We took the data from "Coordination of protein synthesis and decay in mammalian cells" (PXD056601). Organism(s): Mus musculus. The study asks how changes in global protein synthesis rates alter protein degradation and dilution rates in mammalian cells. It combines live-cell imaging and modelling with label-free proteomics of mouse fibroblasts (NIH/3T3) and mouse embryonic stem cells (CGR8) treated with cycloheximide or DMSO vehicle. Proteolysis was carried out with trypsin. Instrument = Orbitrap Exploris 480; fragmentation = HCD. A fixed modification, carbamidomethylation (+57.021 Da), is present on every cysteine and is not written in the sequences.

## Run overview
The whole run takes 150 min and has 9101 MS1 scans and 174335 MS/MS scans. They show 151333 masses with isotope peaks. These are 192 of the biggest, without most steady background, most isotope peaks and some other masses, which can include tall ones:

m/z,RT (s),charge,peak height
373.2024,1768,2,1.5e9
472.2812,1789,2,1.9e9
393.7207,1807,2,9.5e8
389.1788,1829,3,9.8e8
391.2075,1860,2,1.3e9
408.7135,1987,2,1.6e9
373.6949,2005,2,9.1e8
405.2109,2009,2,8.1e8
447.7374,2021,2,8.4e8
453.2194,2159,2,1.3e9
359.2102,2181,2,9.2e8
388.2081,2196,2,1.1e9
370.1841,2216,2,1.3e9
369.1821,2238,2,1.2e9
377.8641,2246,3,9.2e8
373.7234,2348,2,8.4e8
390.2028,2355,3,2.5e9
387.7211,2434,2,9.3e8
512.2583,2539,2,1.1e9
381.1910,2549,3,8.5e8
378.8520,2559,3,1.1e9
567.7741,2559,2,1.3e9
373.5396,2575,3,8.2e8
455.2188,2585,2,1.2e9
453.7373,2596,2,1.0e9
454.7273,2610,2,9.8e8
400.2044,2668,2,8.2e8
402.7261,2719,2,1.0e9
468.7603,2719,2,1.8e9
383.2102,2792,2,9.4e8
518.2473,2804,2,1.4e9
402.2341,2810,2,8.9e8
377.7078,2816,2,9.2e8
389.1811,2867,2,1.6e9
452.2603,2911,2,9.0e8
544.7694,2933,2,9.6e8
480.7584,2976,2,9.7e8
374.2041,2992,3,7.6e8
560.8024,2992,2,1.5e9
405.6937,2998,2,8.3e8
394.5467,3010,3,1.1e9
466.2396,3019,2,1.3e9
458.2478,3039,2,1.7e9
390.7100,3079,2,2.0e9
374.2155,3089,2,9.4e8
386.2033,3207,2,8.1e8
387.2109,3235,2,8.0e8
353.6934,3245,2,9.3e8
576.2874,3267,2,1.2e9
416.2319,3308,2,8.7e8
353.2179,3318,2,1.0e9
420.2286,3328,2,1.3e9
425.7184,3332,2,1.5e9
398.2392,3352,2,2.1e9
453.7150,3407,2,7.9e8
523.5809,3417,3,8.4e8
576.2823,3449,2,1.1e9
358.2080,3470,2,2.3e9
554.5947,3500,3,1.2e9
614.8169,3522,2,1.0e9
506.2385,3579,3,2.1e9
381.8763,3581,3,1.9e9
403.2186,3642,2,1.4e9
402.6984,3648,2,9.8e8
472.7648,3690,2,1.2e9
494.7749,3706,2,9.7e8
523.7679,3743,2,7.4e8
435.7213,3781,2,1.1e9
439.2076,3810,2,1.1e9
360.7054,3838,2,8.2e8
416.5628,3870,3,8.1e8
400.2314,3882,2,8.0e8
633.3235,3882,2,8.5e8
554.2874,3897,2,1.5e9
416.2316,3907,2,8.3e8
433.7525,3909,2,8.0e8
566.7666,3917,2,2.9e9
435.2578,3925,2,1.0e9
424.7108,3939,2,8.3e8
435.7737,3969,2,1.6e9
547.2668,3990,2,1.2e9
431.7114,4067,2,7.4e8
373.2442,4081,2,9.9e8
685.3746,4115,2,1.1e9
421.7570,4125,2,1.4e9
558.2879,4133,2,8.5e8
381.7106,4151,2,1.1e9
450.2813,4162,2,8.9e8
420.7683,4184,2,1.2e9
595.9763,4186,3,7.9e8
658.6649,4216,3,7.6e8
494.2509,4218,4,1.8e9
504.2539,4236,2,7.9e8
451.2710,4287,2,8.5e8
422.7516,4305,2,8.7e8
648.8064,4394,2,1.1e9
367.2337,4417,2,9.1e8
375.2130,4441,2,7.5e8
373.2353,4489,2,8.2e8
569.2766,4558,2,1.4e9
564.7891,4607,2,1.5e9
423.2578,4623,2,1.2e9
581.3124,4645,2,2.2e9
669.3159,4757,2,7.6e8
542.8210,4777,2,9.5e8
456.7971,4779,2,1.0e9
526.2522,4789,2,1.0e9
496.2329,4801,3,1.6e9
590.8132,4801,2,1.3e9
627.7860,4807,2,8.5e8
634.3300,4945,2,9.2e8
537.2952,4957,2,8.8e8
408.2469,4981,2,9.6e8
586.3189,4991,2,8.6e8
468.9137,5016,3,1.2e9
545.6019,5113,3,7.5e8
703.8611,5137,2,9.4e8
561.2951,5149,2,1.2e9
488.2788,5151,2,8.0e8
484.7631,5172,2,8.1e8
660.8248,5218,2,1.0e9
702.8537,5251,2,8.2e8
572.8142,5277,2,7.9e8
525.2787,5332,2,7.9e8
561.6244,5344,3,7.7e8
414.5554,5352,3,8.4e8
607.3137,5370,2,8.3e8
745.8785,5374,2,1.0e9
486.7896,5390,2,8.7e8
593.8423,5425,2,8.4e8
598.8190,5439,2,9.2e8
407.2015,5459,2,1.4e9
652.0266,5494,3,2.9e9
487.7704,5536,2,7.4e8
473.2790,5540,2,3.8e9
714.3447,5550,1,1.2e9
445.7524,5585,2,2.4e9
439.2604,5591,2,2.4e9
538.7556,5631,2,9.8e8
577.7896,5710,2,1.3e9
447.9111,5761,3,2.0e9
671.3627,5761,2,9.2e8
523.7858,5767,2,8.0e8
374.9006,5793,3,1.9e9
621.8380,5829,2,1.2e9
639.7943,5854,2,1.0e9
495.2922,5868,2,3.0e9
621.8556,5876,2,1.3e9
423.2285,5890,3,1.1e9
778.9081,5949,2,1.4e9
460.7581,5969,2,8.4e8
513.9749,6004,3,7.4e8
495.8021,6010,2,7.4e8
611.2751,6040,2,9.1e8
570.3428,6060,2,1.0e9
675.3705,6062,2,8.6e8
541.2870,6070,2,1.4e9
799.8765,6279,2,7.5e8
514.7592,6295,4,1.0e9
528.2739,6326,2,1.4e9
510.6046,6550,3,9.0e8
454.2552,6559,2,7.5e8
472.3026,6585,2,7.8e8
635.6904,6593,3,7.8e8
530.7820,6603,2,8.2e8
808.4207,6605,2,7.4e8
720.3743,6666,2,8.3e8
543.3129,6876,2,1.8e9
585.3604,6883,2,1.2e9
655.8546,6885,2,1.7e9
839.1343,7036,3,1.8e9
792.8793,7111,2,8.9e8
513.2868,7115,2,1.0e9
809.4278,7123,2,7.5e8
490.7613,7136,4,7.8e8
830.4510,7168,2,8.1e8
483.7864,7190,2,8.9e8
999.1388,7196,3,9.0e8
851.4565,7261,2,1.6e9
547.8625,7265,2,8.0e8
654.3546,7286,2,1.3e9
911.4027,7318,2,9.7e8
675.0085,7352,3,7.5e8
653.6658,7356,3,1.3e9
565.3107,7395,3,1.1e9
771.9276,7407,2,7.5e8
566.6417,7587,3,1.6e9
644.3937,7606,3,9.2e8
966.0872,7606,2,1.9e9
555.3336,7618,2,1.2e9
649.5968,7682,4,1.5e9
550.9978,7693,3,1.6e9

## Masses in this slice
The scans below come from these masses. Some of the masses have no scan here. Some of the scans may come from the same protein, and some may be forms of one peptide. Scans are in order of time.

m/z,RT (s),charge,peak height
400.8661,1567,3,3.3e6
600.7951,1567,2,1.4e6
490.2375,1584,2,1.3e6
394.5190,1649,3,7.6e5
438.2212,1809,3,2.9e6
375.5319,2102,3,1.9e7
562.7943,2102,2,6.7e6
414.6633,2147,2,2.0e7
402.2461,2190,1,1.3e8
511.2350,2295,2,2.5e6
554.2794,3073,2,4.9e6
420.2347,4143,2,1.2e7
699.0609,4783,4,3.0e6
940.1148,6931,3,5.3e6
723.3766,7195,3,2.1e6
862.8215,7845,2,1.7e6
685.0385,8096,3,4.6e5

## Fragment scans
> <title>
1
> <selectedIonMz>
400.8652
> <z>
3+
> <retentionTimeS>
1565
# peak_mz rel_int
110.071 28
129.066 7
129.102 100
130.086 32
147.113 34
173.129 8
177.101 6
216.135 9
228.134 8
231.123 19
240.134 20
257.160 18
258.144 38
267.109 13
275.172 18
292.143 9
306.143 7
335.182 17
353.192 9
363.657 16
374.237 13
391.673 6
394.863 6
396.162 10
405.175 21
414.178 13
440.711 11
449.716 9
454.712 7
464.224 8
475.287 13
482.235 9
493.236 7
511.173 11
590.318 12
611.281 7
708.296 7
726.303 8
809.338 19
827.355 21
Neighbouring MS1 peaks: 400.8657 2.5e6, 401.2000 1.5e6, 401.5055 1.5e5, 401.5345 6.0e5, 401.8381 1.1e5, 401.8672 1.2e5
Rank 1: SKHEEDTVQK - firm, 99%
From: Rab3 GTPase-activating protein non-catalytic subunit (Rab3gap2, Q8BMG7)
Peak identities:
immonium H: 110.071
y1-H2O: 129.102
y1-NH3: 130.086
y1: 147.113
b3(2+): 177.101
b2: 216.135
internal-VQ: 228.134
y2-H2O: 257.160
y2-NH3: 258.144
internal-HE: 267.109
y2: 275.172
b5(2+): 306.143
b3-H2O: 335.182
b3: 353.192
b6(2+): 363.657
y3: 374.237
precursor-H2O(3+): 394.863
b7-H2O(2+): 405.175
b7(2+): 414.178
b8-H2O(2+): 454.712
b4-H2O: 464.224
y4: 475.287
b4: 482.235
y8(2+): 493.236
y5: 590.318
b5: 611.281
b6-H2O: 708.296
b6: 726.303
b7-H2O: 809.338
b7: 827.355

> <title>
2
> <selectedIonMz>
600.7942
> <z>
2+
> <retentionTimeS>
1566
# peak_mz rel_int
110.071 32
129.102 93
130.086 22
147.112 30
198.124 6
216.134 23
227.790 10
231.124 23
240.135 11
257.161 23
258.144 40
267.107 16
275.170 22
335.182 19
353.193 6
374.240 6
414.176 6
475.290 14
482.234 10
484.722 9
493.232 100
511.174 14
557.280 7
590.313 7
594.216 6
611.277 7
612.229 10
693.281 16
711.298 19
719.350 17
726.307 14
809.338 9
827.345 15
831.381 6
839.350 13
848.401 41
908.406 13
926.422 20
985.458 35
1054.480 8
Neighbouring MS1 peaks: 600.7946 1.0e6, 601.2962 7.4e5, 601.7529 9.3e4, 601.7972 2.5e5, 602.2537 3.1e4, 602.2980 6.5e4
The same neutral mass as scan 1, in a different charge state and at about the same time. Recurring here: scan 1's b7, b7(2+), y1, y2, y3, y4, y5 and y8(2+).
Rank 1: SKHEEDTVQK - firm, 99%
From: Rab3 GTPase-activating protein non-catalytic subunit (Rab3gap2, Q8BMG7)
Peak identities:
immonium H: 110.071
y1-H2O: 129.102
y1-NH3: 130.086
y1: 147.112
b2-H2O: 198.124
b2: 216.134
y2-H2O: 257.161
y2-NH3: 258.144
internal-HE: 267.107
y2: 275.170
b3-H2O: 335.182
b3: 353.193
y3: 374.240
b7(2+): 414.176
y4: 475.290
b4: 482.234
y8-NH3(2+): 484.722
y8(2+): 493.232
internal-HEED: 511.174
y9(2+): 557.280
y5: 590.313
b5: 611.277
y6: 719.350
b6: 726.307
b7-H2O: 809.338
b7: 827.345
y7-NH3: 831.381
y7: 848.401
b8-H2O: 908.406
b8: 926.422
y8: 985.458
b9: 1054.480

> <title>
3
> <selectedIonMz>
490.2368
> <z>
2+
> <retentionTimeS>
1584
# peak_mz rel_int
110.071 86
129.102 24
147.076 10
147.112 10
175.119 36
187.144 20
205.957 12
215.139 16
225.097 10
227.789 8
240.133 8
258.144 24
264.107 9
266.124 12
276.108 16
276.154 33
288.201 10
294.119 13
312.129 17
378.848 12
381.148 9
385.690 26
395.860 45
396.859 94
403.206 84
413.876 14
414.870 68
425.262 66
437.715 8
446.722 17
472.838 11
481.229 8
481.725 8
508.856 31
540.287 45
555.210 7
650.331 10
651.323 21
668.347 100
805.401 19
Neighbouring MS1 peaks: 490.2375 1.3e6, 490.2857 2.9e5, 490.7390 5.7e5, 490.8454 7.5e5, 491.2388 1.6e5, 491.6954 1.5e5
Rank 1: SSHQDHLR - firm, 99%
From: Protein PAT1 homolog 1 (Patl1, Q3TC46)
Peak identities:
immonium H: 110.071
a2: 147.076
y1: 175.119
internal-SH: 225.097
internal-HQ: 266.124
y2: 288.201
b3-H2O: 294.119
b3: 312.129
internal-HQD: 381.148
y6(2+): 403.206
y3: 425.262
y7-H2O(2+): 437.715
y7(2+): 446.722
precursor-H2O(2+): 481.229
precursor-NH3(2+): 481.725
y4: 540.287
b5: 555.210
y5-H2O: 650.331
y5-NH3: 651.323
y5: 668.347
y6: 805.401

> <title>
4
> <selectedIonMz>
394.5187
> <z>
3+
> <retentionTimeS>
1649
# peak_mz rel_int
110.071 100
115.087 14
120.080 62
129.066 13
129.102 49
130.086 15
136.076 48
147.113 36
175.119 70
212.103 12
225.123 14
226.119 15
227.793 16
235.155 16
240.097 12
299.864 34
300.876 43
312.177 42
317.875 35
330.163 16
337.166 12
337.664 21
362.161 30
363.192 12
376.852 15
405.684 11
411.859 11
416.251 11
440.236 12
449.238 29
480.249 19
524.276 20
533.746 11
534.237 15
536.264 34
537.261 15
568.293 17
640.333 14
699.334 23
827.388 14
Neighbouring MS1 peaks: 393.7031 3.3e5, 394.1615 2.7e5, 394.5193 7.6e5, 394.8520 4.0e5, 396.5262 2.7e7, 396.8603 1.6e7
Rank 1: PQEQYSHHR - firm, 99%
From: Delta-sarcoglycan (Sgcd, P82347)
Peak identities:
immonium H: 110.071
immonium Y: 136.076
y1: 175.119
y3(2+): 225.123
b2: 226.119
y2: 312.177
y6-NH3(2+): 405.684
y3: 449.238
y8-H2O(2+): 533.746
y8-NH3(2+): 534.237
y4: 536.264
y5: 699.334
y6: 827.388

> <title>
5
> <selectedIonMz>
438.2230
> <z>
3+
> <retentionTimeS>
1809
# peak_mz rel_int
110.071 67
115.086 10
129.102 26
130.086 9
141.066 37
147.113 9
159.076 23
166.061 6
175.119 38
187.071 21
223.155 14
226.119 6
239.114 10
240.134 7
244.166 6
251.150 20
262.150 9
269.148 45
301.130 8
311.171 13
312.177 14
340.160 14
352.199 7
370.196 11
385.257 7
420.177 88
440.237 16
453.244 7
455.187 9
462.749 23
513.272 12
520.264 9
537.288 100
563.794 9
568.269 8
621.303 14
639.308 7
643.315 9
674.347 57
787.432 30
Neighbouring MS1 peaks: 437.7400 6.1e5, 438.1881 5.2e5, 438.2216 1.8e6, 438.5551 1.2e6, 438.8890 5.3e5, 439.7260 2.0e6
Rank 1: ADTTHLHPQHR - firm, 99%
From: Protein PAT1 homolog 1 (Patl1, Q3TC46)
Peak identities:
immonium H: 110.071
a2: 159.076
y1: 175.119
b2: 187.071
internal-HL-CO: 223.155
internal-PQ: 226.119
internal-TH: 239.114
internal-HL: 251.150
y4(2+): 269.148
y2: 312.177
internal-TTH: 340.160
internal-THL: 352.199
y3: 440.237
internal-TTHL: 453.244
internal-DTTH: 455.187
y7(2+): 462.749
y8(2+): 513.272
y4-NH3: 520.264
y4: 537.288
y9(2+): 563.794
y10(2+): 621.303
b6: 639.308
y5: 674.347
y6: 787.432

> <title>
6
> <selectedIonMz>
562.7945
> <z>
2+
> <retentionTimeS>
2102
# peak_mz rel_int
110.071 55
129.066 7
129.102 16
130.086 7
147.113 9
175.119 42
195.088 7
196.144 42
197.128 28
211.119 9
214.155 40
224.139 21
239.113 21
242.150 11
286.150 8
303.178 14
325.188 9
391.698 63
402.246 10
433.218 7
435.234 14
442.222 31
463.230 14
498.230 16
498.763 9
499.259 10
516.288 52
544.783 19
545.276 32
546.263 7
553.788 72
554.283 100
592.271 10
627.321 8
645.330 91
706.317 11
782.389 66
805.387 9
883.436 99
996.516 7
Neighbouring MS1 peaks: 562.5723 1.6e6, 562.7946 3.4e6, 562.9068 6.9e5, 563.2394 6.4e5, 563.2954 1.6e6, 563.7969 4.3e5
Rank 1: QLTHENVQR - firm, 99%
From: Splicing factor 3A subunit 3 (Sf3a3, Q9D554)
Peak identities:
immonium H: 110.071
y1: 175.119
internal-TH-CO: 211.119
a2: 214.155
b2-H2O: 224.139
internal-TH: 239.113
b2: 242.150
y2-NH3: 286.150
y2: 303.178
b3-H2O: 325.188
y6(2+): 391.698
y3: 402.246
y7-H2O(2+): 433.218
y7(2+): 442.222
b4-NH3: 463.230
y8(2+): 498.763
y4-NH3: 499.259
y4: 516.288
precursor-H2O(2+): 553.788
precursor-NH3(2+): 554.283
b5-NH3: 592.271
y5-H2O: 627.321
y5: 645.330
b6-NH3: 706.317
y6: 782.389
b7-NH3: 805.387
y7: 883.436
y8: 996.516

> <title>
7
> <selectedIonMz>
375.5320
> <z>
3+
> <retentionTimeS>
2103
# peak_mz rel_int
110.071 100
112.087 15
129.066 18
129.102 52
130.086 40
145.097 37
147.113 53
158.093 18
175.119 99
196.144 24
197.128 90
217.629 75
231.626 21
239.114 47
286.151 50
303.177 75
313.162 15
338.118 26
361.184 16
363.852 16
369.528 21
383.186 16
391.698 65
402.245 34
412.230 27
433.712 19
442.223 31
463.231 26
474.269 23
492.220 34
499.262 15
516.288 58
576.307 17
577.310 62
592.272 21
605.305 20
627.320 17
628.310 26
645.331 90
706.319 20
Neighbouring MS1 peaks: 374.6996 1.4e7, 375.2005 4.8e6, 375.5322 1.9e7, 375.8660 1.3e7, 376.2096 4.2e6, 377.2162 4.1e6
Same neutral mass as scan 6, at another charge and at about the same time. The peaks in common include that scan's y1, y2, y3, y4, y5, y6(2+) and y7(2+).
Rank 1: QLTHENVQR - firm, 99%
From: Splicing factor 3A subunit 3 (Sf3a3, Q9D554)
Peak identities:
immonium H: 110.071
immonium R-NH3: 112.087
y1-NH3: 158.093
y1: 175.119
b4-H2O(2+): 231.626
internal-TH: 239.114
y2-NH3: 286.151
y2: 303.177
precursor-H2O(3+): 369.528
y6-NH3(2+): 383.186
y6(2+): 391.698
y3: 402.245
y7-NH3(2+): 433.712
y7(2+): 442.223
b4-NH3: 463.231
y4-NH3: 499.262
y4: 516.288
b5-NH3: 592.272
y5-H2O: 627.320
y5-NH3: 628.310
y5: 645.331
b6-NH3: 706.319

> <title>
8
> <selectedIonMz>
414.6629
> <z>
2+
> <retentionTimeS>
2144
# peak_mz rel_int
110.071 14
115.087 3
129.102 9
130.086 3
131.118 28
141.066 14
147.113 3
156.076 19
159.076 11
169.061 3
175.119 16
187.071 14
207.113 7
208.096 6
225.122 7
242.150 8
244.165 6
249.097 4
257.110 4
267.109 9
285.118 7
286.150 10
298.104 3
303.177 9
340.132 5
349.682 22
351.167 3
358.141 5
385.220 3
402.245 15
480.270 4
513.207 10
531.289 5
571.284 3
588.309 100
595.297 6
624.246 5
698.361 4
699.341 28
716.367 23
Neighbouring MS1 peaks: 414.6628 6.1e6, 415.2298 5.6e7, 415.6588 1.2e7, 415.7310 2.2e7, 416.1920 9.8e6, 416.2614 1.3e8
Rank 1: ADEPMEH - tentative, 60%
From: Proteasome subunit alpha type-1 (Psma1, Q9R1P4), if the peptide is right
Peak identities:
immonium H: 110.071
y1: 156.076
a2: 159.076
b2-H2O: 169.061
b2: 187.071
y4(2+): 257.110
y2-H2O: 267.109
y2: 285.118
b3-H2O: 298.104
internal-EPM-H2O: 340.132
internal-EPM: 358.141
y4: 513.207
y5-H2O: 624.246

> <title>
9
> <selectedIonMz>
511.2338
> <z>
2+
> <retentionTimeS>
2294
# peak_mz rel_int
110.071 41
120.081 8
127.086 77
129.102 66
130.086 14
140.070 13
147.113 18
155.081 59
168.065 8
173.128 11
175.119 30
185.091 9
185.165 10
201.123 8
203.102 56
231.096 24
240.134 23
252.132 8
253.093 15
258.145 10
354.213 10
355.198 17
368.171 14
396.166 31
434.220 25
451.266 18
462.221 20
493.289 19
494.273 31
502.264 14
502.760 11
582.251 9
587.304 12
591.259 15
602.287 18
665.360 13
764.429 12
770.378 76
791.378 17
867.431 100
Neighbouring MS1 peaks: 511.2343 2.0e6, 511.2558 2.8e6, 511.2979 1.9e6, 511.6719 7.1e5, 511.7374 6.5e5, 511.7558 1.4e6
Rank 1: TESIEKEGE - good, 90%
From: High mobility group nucleosome-binding domain-containing protein 3 (Hmgn3, Q9DCB1)
Peak identities:
a2: 203.102
b2: 231.096
y4: 462.221
y5: 591.259
y7: 791.378
Likely co-fragmented peptide: GPPPAPEGGSR [z=2] - b2 155.081, y1 175.119, b3 252.132, y6 602.287, y8 770.378, y9 867.431

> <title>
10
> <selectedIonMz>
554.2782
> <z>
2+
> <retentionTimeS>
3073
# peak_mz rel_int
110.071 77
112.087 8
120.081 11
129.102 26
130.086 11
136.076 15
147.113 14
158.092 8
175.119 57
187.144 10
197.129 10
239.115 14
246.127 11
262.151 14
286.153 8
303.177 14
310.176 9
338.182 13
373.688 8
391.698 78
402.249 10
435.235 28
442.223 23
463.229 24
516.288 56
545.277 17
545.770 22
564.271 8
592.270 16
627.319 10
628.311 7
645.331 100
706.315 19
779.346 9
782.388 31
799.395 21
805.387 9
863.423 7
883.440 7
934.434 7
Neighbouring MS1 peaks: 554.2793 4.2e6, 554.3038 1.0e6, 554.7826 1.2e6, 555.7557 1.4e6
Against scan 7, the neutral mass is about 17.03 Da lighter. Recurring here: that scan's y1, y2, y3, y4, y5, y6(2+) and y7(2+).
Rank 1: (-17.03)-QLTHENVQR - firm, 99%
From: Splicing factor 3A subunit 3 (Sf3a3, Q9D554)
Peak identities:
immonium H: 110.071
immonium R-NH3: 112.087
y1-NH3: 158.092
y1: 175.119
a2: 197.129
internal-TH: 239.115
y2-NH3: 286.153
y2: 303.177
y6(2+): 391.698
y3: 402.249
a4: 435.235
y7(2+): 442.223
b4: 463.229
y4: 516.288
precursor-H2O(2+): 545.277
precursor-NH3(2+): 545.770
b5: 592.270
y5-H2O: 627.319
y5: 645.331
b6: 706.315
y6: 782.388
b7: 805.387
y7: 883.440

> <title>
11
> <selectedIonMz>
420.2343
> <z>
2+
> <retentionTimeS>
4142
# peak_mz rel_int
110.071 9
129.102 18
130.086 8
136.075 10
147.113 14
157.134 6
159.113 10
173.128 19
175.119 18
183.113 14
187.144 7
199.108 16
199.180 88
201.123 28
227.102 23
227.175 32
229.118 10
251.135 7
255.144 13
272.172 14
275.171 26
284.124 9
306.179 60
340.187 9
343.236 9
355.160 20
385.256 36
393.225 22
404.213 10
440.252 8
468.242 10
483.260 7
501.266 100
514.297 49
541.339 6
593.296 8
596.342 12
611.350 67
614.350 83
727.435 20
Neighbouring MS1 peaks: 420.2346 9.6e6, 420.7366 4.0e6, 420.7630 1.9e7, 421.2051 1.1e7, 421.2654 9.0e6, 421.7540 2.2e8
Rank 1: LDPELPR - firm, 99%
From: AHNAK nucleoprotein 2 (Ahnak2, A0A7N9VR94)
Peak identities:
y1: 175.119
a2: 201.123
b2: 229.118
y2-NH3: 255.144
y2: 272.172
y5(2+): 306.179
internal-PEL: 340.187
y3: 385.256
y4: 514.297
y5: 611.350

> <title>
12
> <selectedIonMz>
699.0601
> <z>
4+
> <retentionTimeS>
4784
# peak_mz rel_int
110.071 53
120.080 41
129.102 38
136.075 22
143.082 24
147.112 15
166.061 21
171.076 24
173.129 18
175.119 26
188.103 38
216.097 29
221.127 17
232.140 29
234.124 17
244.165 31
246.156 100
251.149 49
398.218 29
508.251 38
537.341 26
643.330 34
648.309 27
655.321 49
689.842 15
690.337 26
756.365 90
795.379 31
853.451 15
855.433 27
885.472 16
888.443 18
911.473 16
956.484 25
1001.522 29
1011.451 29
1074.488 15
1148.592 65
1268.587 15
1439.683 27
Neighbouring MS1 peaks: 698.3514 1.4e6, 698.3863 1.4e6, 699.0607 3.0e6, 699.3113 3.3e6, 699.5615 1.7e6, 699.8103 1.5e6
Rank 1: NTEDGEGQEEHKPQEETVTFFDAR - good, 90%
From: AHNAK nucleoprotein 2 (Ahnak2, A0A7N9VR94)
Peak identities:
immonium H: 110.071
immonium F: 120.080
y1: 175.119
a2: 188.103
b2: 216.097
y2: 246.156
y4: 508.251
y5: 655.321
y6: 756.365
y7: 855.433
y8: 956.484
y12: 1439.683
Likely co-fragmented peptide: IHFIEAQDLQGK [z=2] - y1 147.112, b2 251.149, b3 398.218, y8 888.443, y9 1001.522, y10 1148.592

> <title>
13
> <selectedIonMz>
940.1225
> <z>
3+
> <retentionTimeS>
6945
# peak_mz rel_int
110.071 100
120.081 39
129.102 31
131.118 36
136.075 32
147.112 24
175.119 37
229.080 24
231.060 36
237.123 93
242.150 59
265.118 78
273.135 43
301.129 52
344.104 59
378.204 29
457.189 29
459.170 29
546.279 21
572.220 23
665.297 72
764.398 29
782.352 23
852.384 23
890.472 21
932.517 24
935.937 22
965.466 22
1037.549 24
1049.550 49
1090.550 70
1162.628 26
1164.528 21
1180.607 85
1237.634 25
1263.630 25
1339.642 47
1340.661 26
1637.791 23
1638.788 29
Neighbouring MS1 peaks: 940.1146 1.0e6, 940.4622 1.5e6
Rank 1: HYVGELYSHGADLLGEEAIFQVQDK - good, 90%
From: Rab3 GTPase-activating protein non-catalytic subunit (Rab3gap2, Q8BMG7)
Peak identities:
immonium H: 110.071
immonium F: 120.081
y1-H2O: 129.102
immonium Y: 136.075
y1: 147.112
a2: 273.135
b2: 301.129
b12(2+): 665.297
y6: 764.398
b17(2+): 935.937
y11: 1263.630

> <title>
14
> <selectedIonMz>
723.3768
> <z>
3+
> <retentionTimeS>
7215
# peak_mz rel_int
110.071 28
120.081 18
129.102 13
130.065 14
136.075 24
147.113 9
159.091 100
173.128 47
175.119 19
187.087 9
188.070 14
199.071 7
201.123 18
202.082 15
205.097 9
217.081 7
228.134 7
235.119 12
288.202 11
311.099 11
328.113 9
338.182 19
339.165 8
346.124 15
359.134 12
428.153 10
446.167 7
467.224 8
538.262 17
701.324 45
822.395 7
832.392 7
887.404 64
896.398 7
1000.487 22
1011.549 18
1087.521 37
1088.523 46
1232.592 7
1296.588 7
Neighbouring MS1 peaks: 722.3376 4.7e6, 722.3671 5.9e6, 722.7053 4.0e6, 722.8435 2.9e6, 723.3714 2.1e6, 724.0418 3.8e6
Rank 1: ESEIPASTIQTPSYGFSLLK - tentative, 60%
From: AHNAK nucleoprotein 2 (Ahnak2, A0A7N9VR94), if the peptide is right
Peak identities:
immonium F: 120.081
y1-H2O: 129.102
immonium Y: 136.075
y1: 147.113
b2-H2O: 199.071
b2: 217.081
b3-H2O: 328.113
b3: 346.124
y9: 1011.549
Likely co-fragmented peptide: DGWSLWYAEYR [z=2] - y1 175.119, y2 338.182, b3 359.134, b4 446.167, y3 467.224, y4 538.262, y5 701.324, y6 887.404, y7 1000.487, y8 1087.521

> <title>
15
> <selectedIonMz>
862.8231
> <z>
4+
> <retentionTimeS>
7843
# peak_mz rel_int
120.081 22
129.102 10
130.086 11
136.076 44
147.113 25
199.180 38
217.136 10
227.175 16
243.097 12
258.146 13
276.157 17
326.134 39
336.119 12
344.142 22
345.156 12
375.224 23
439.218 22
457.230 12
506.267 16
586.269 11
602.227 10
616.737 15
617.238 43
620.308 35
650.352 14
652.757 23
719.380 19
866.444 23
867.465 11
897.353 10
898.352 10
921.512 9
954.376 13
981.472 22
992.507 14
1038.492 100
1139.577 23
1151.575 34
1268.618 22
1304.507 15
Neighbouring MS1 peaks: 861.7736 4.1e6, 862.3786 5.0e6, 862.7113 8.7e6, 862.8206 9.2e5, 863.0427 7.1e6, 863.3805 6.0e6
Rank 1: unknown

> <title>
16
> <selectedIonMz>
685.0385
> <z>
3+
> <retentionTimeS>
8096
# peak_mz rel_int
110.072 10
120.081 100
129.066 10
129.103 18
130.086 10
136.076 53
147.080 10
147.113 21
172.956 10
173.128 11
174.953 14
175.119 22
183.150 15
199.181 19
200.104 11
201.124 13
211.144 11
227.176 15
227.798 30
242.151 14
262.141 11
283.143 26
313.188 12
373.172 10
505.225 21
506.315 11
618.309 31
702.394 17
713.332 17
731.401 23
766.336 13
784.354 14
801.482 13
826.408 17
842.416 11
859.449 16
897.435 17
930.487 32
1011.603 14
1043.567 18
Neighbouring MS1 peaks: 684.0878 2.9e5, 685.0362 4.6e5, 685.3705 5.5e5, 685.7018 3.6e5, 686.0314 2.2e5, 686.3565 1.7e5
Rank 1: FYTESGVLLLAQLLNEDK - good, 90%
From: a variant or close relative of Rab3 GTPase-activating protein non-catalytic subunit (Rab3gap2, Q8BMG7)
Peak identities:
immonium F: 120.081
y1-H2O: 129.103
y1-NH3: 130.086
immonium Y: 136.076
y1: 147.113
internal-LL-CO: 199.181
internal-AQ: 200.104
internal-LL: 227.176
internal-QL: 242.151
y2: 262.141
a2: 283.143
internal-LAQ: 313.188
y3-H2O: 373.172
y4: 505.225
y5: 618.309
y6: 731.401
b7-H2O: 766.336
b7: 784.354
y7-NH3: 842.416
y7: 859.449
b8: 897.435
y8: 930.487
y9: 1043.567

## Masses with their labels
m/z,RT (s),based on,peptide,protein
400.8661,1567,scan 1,SKHEEDTVQK,Rab3gap2
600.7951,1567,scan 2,SKHEEDTVQK,Rab3gap2
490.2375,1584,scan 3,SSHQDHLR,Patl1
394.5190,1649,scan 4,PQEQYSHHR,Sgcd
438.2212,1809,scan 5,ADTTHLHPQHR,Patl1
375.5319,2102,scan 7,QLTHENVQR,Sf3a3
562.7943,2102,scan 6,QLTHENVQR,Sf3a3
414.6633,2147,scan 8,ADEPMEH (uncertain),"Psma1, if the peptide is right"
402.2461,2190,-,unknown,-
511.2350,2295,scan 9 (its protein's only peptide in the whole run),TESIEKEGE,Hmgn3 (rests on one peptide)
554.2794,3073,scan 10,(-17.03)-QLTHENVQR,Sf3a3
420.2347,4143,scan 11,LDPELPR,Ahnak2
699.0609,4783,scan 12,NTEDGEGQEEHKPQEETVTFFDAR,Ahnak2
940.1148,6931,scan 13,HYVGELYSHGADLLGEEAIFQVQDK,Rab3gap2
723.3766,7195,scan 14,ESEIPASTIQTPSYGFSLLK (uncertain),"Ahnak2, if the peptide is right"
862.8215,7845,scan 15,unknown,-
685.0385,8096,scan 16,FYTESGVLLLAQLLNEDK,a variant or close relative of Rab3gap2

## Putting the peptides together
- Scans 1, 2, 13 and 16: 3 peptides of Rab3 GTPase-activating protein non-catalytic subunit (Rab3gap2, Q8BMG7) or of its close relatives.
- Scans 3 and 5: 2 peptides of Protein PAT1 homolog 1 (Patl1, Q3TC46). These scans cover residues 352-362 and 390-397 of its 770 residues.
- Scans 11 and 12: 2 peptides of AHNAK nucleoprotein 2 (Ahnak2, A0A7N9VR94). These scans cover residues 3393-3399 and 3424-3447 of its 3501 residues. Scan 14 may belong here too.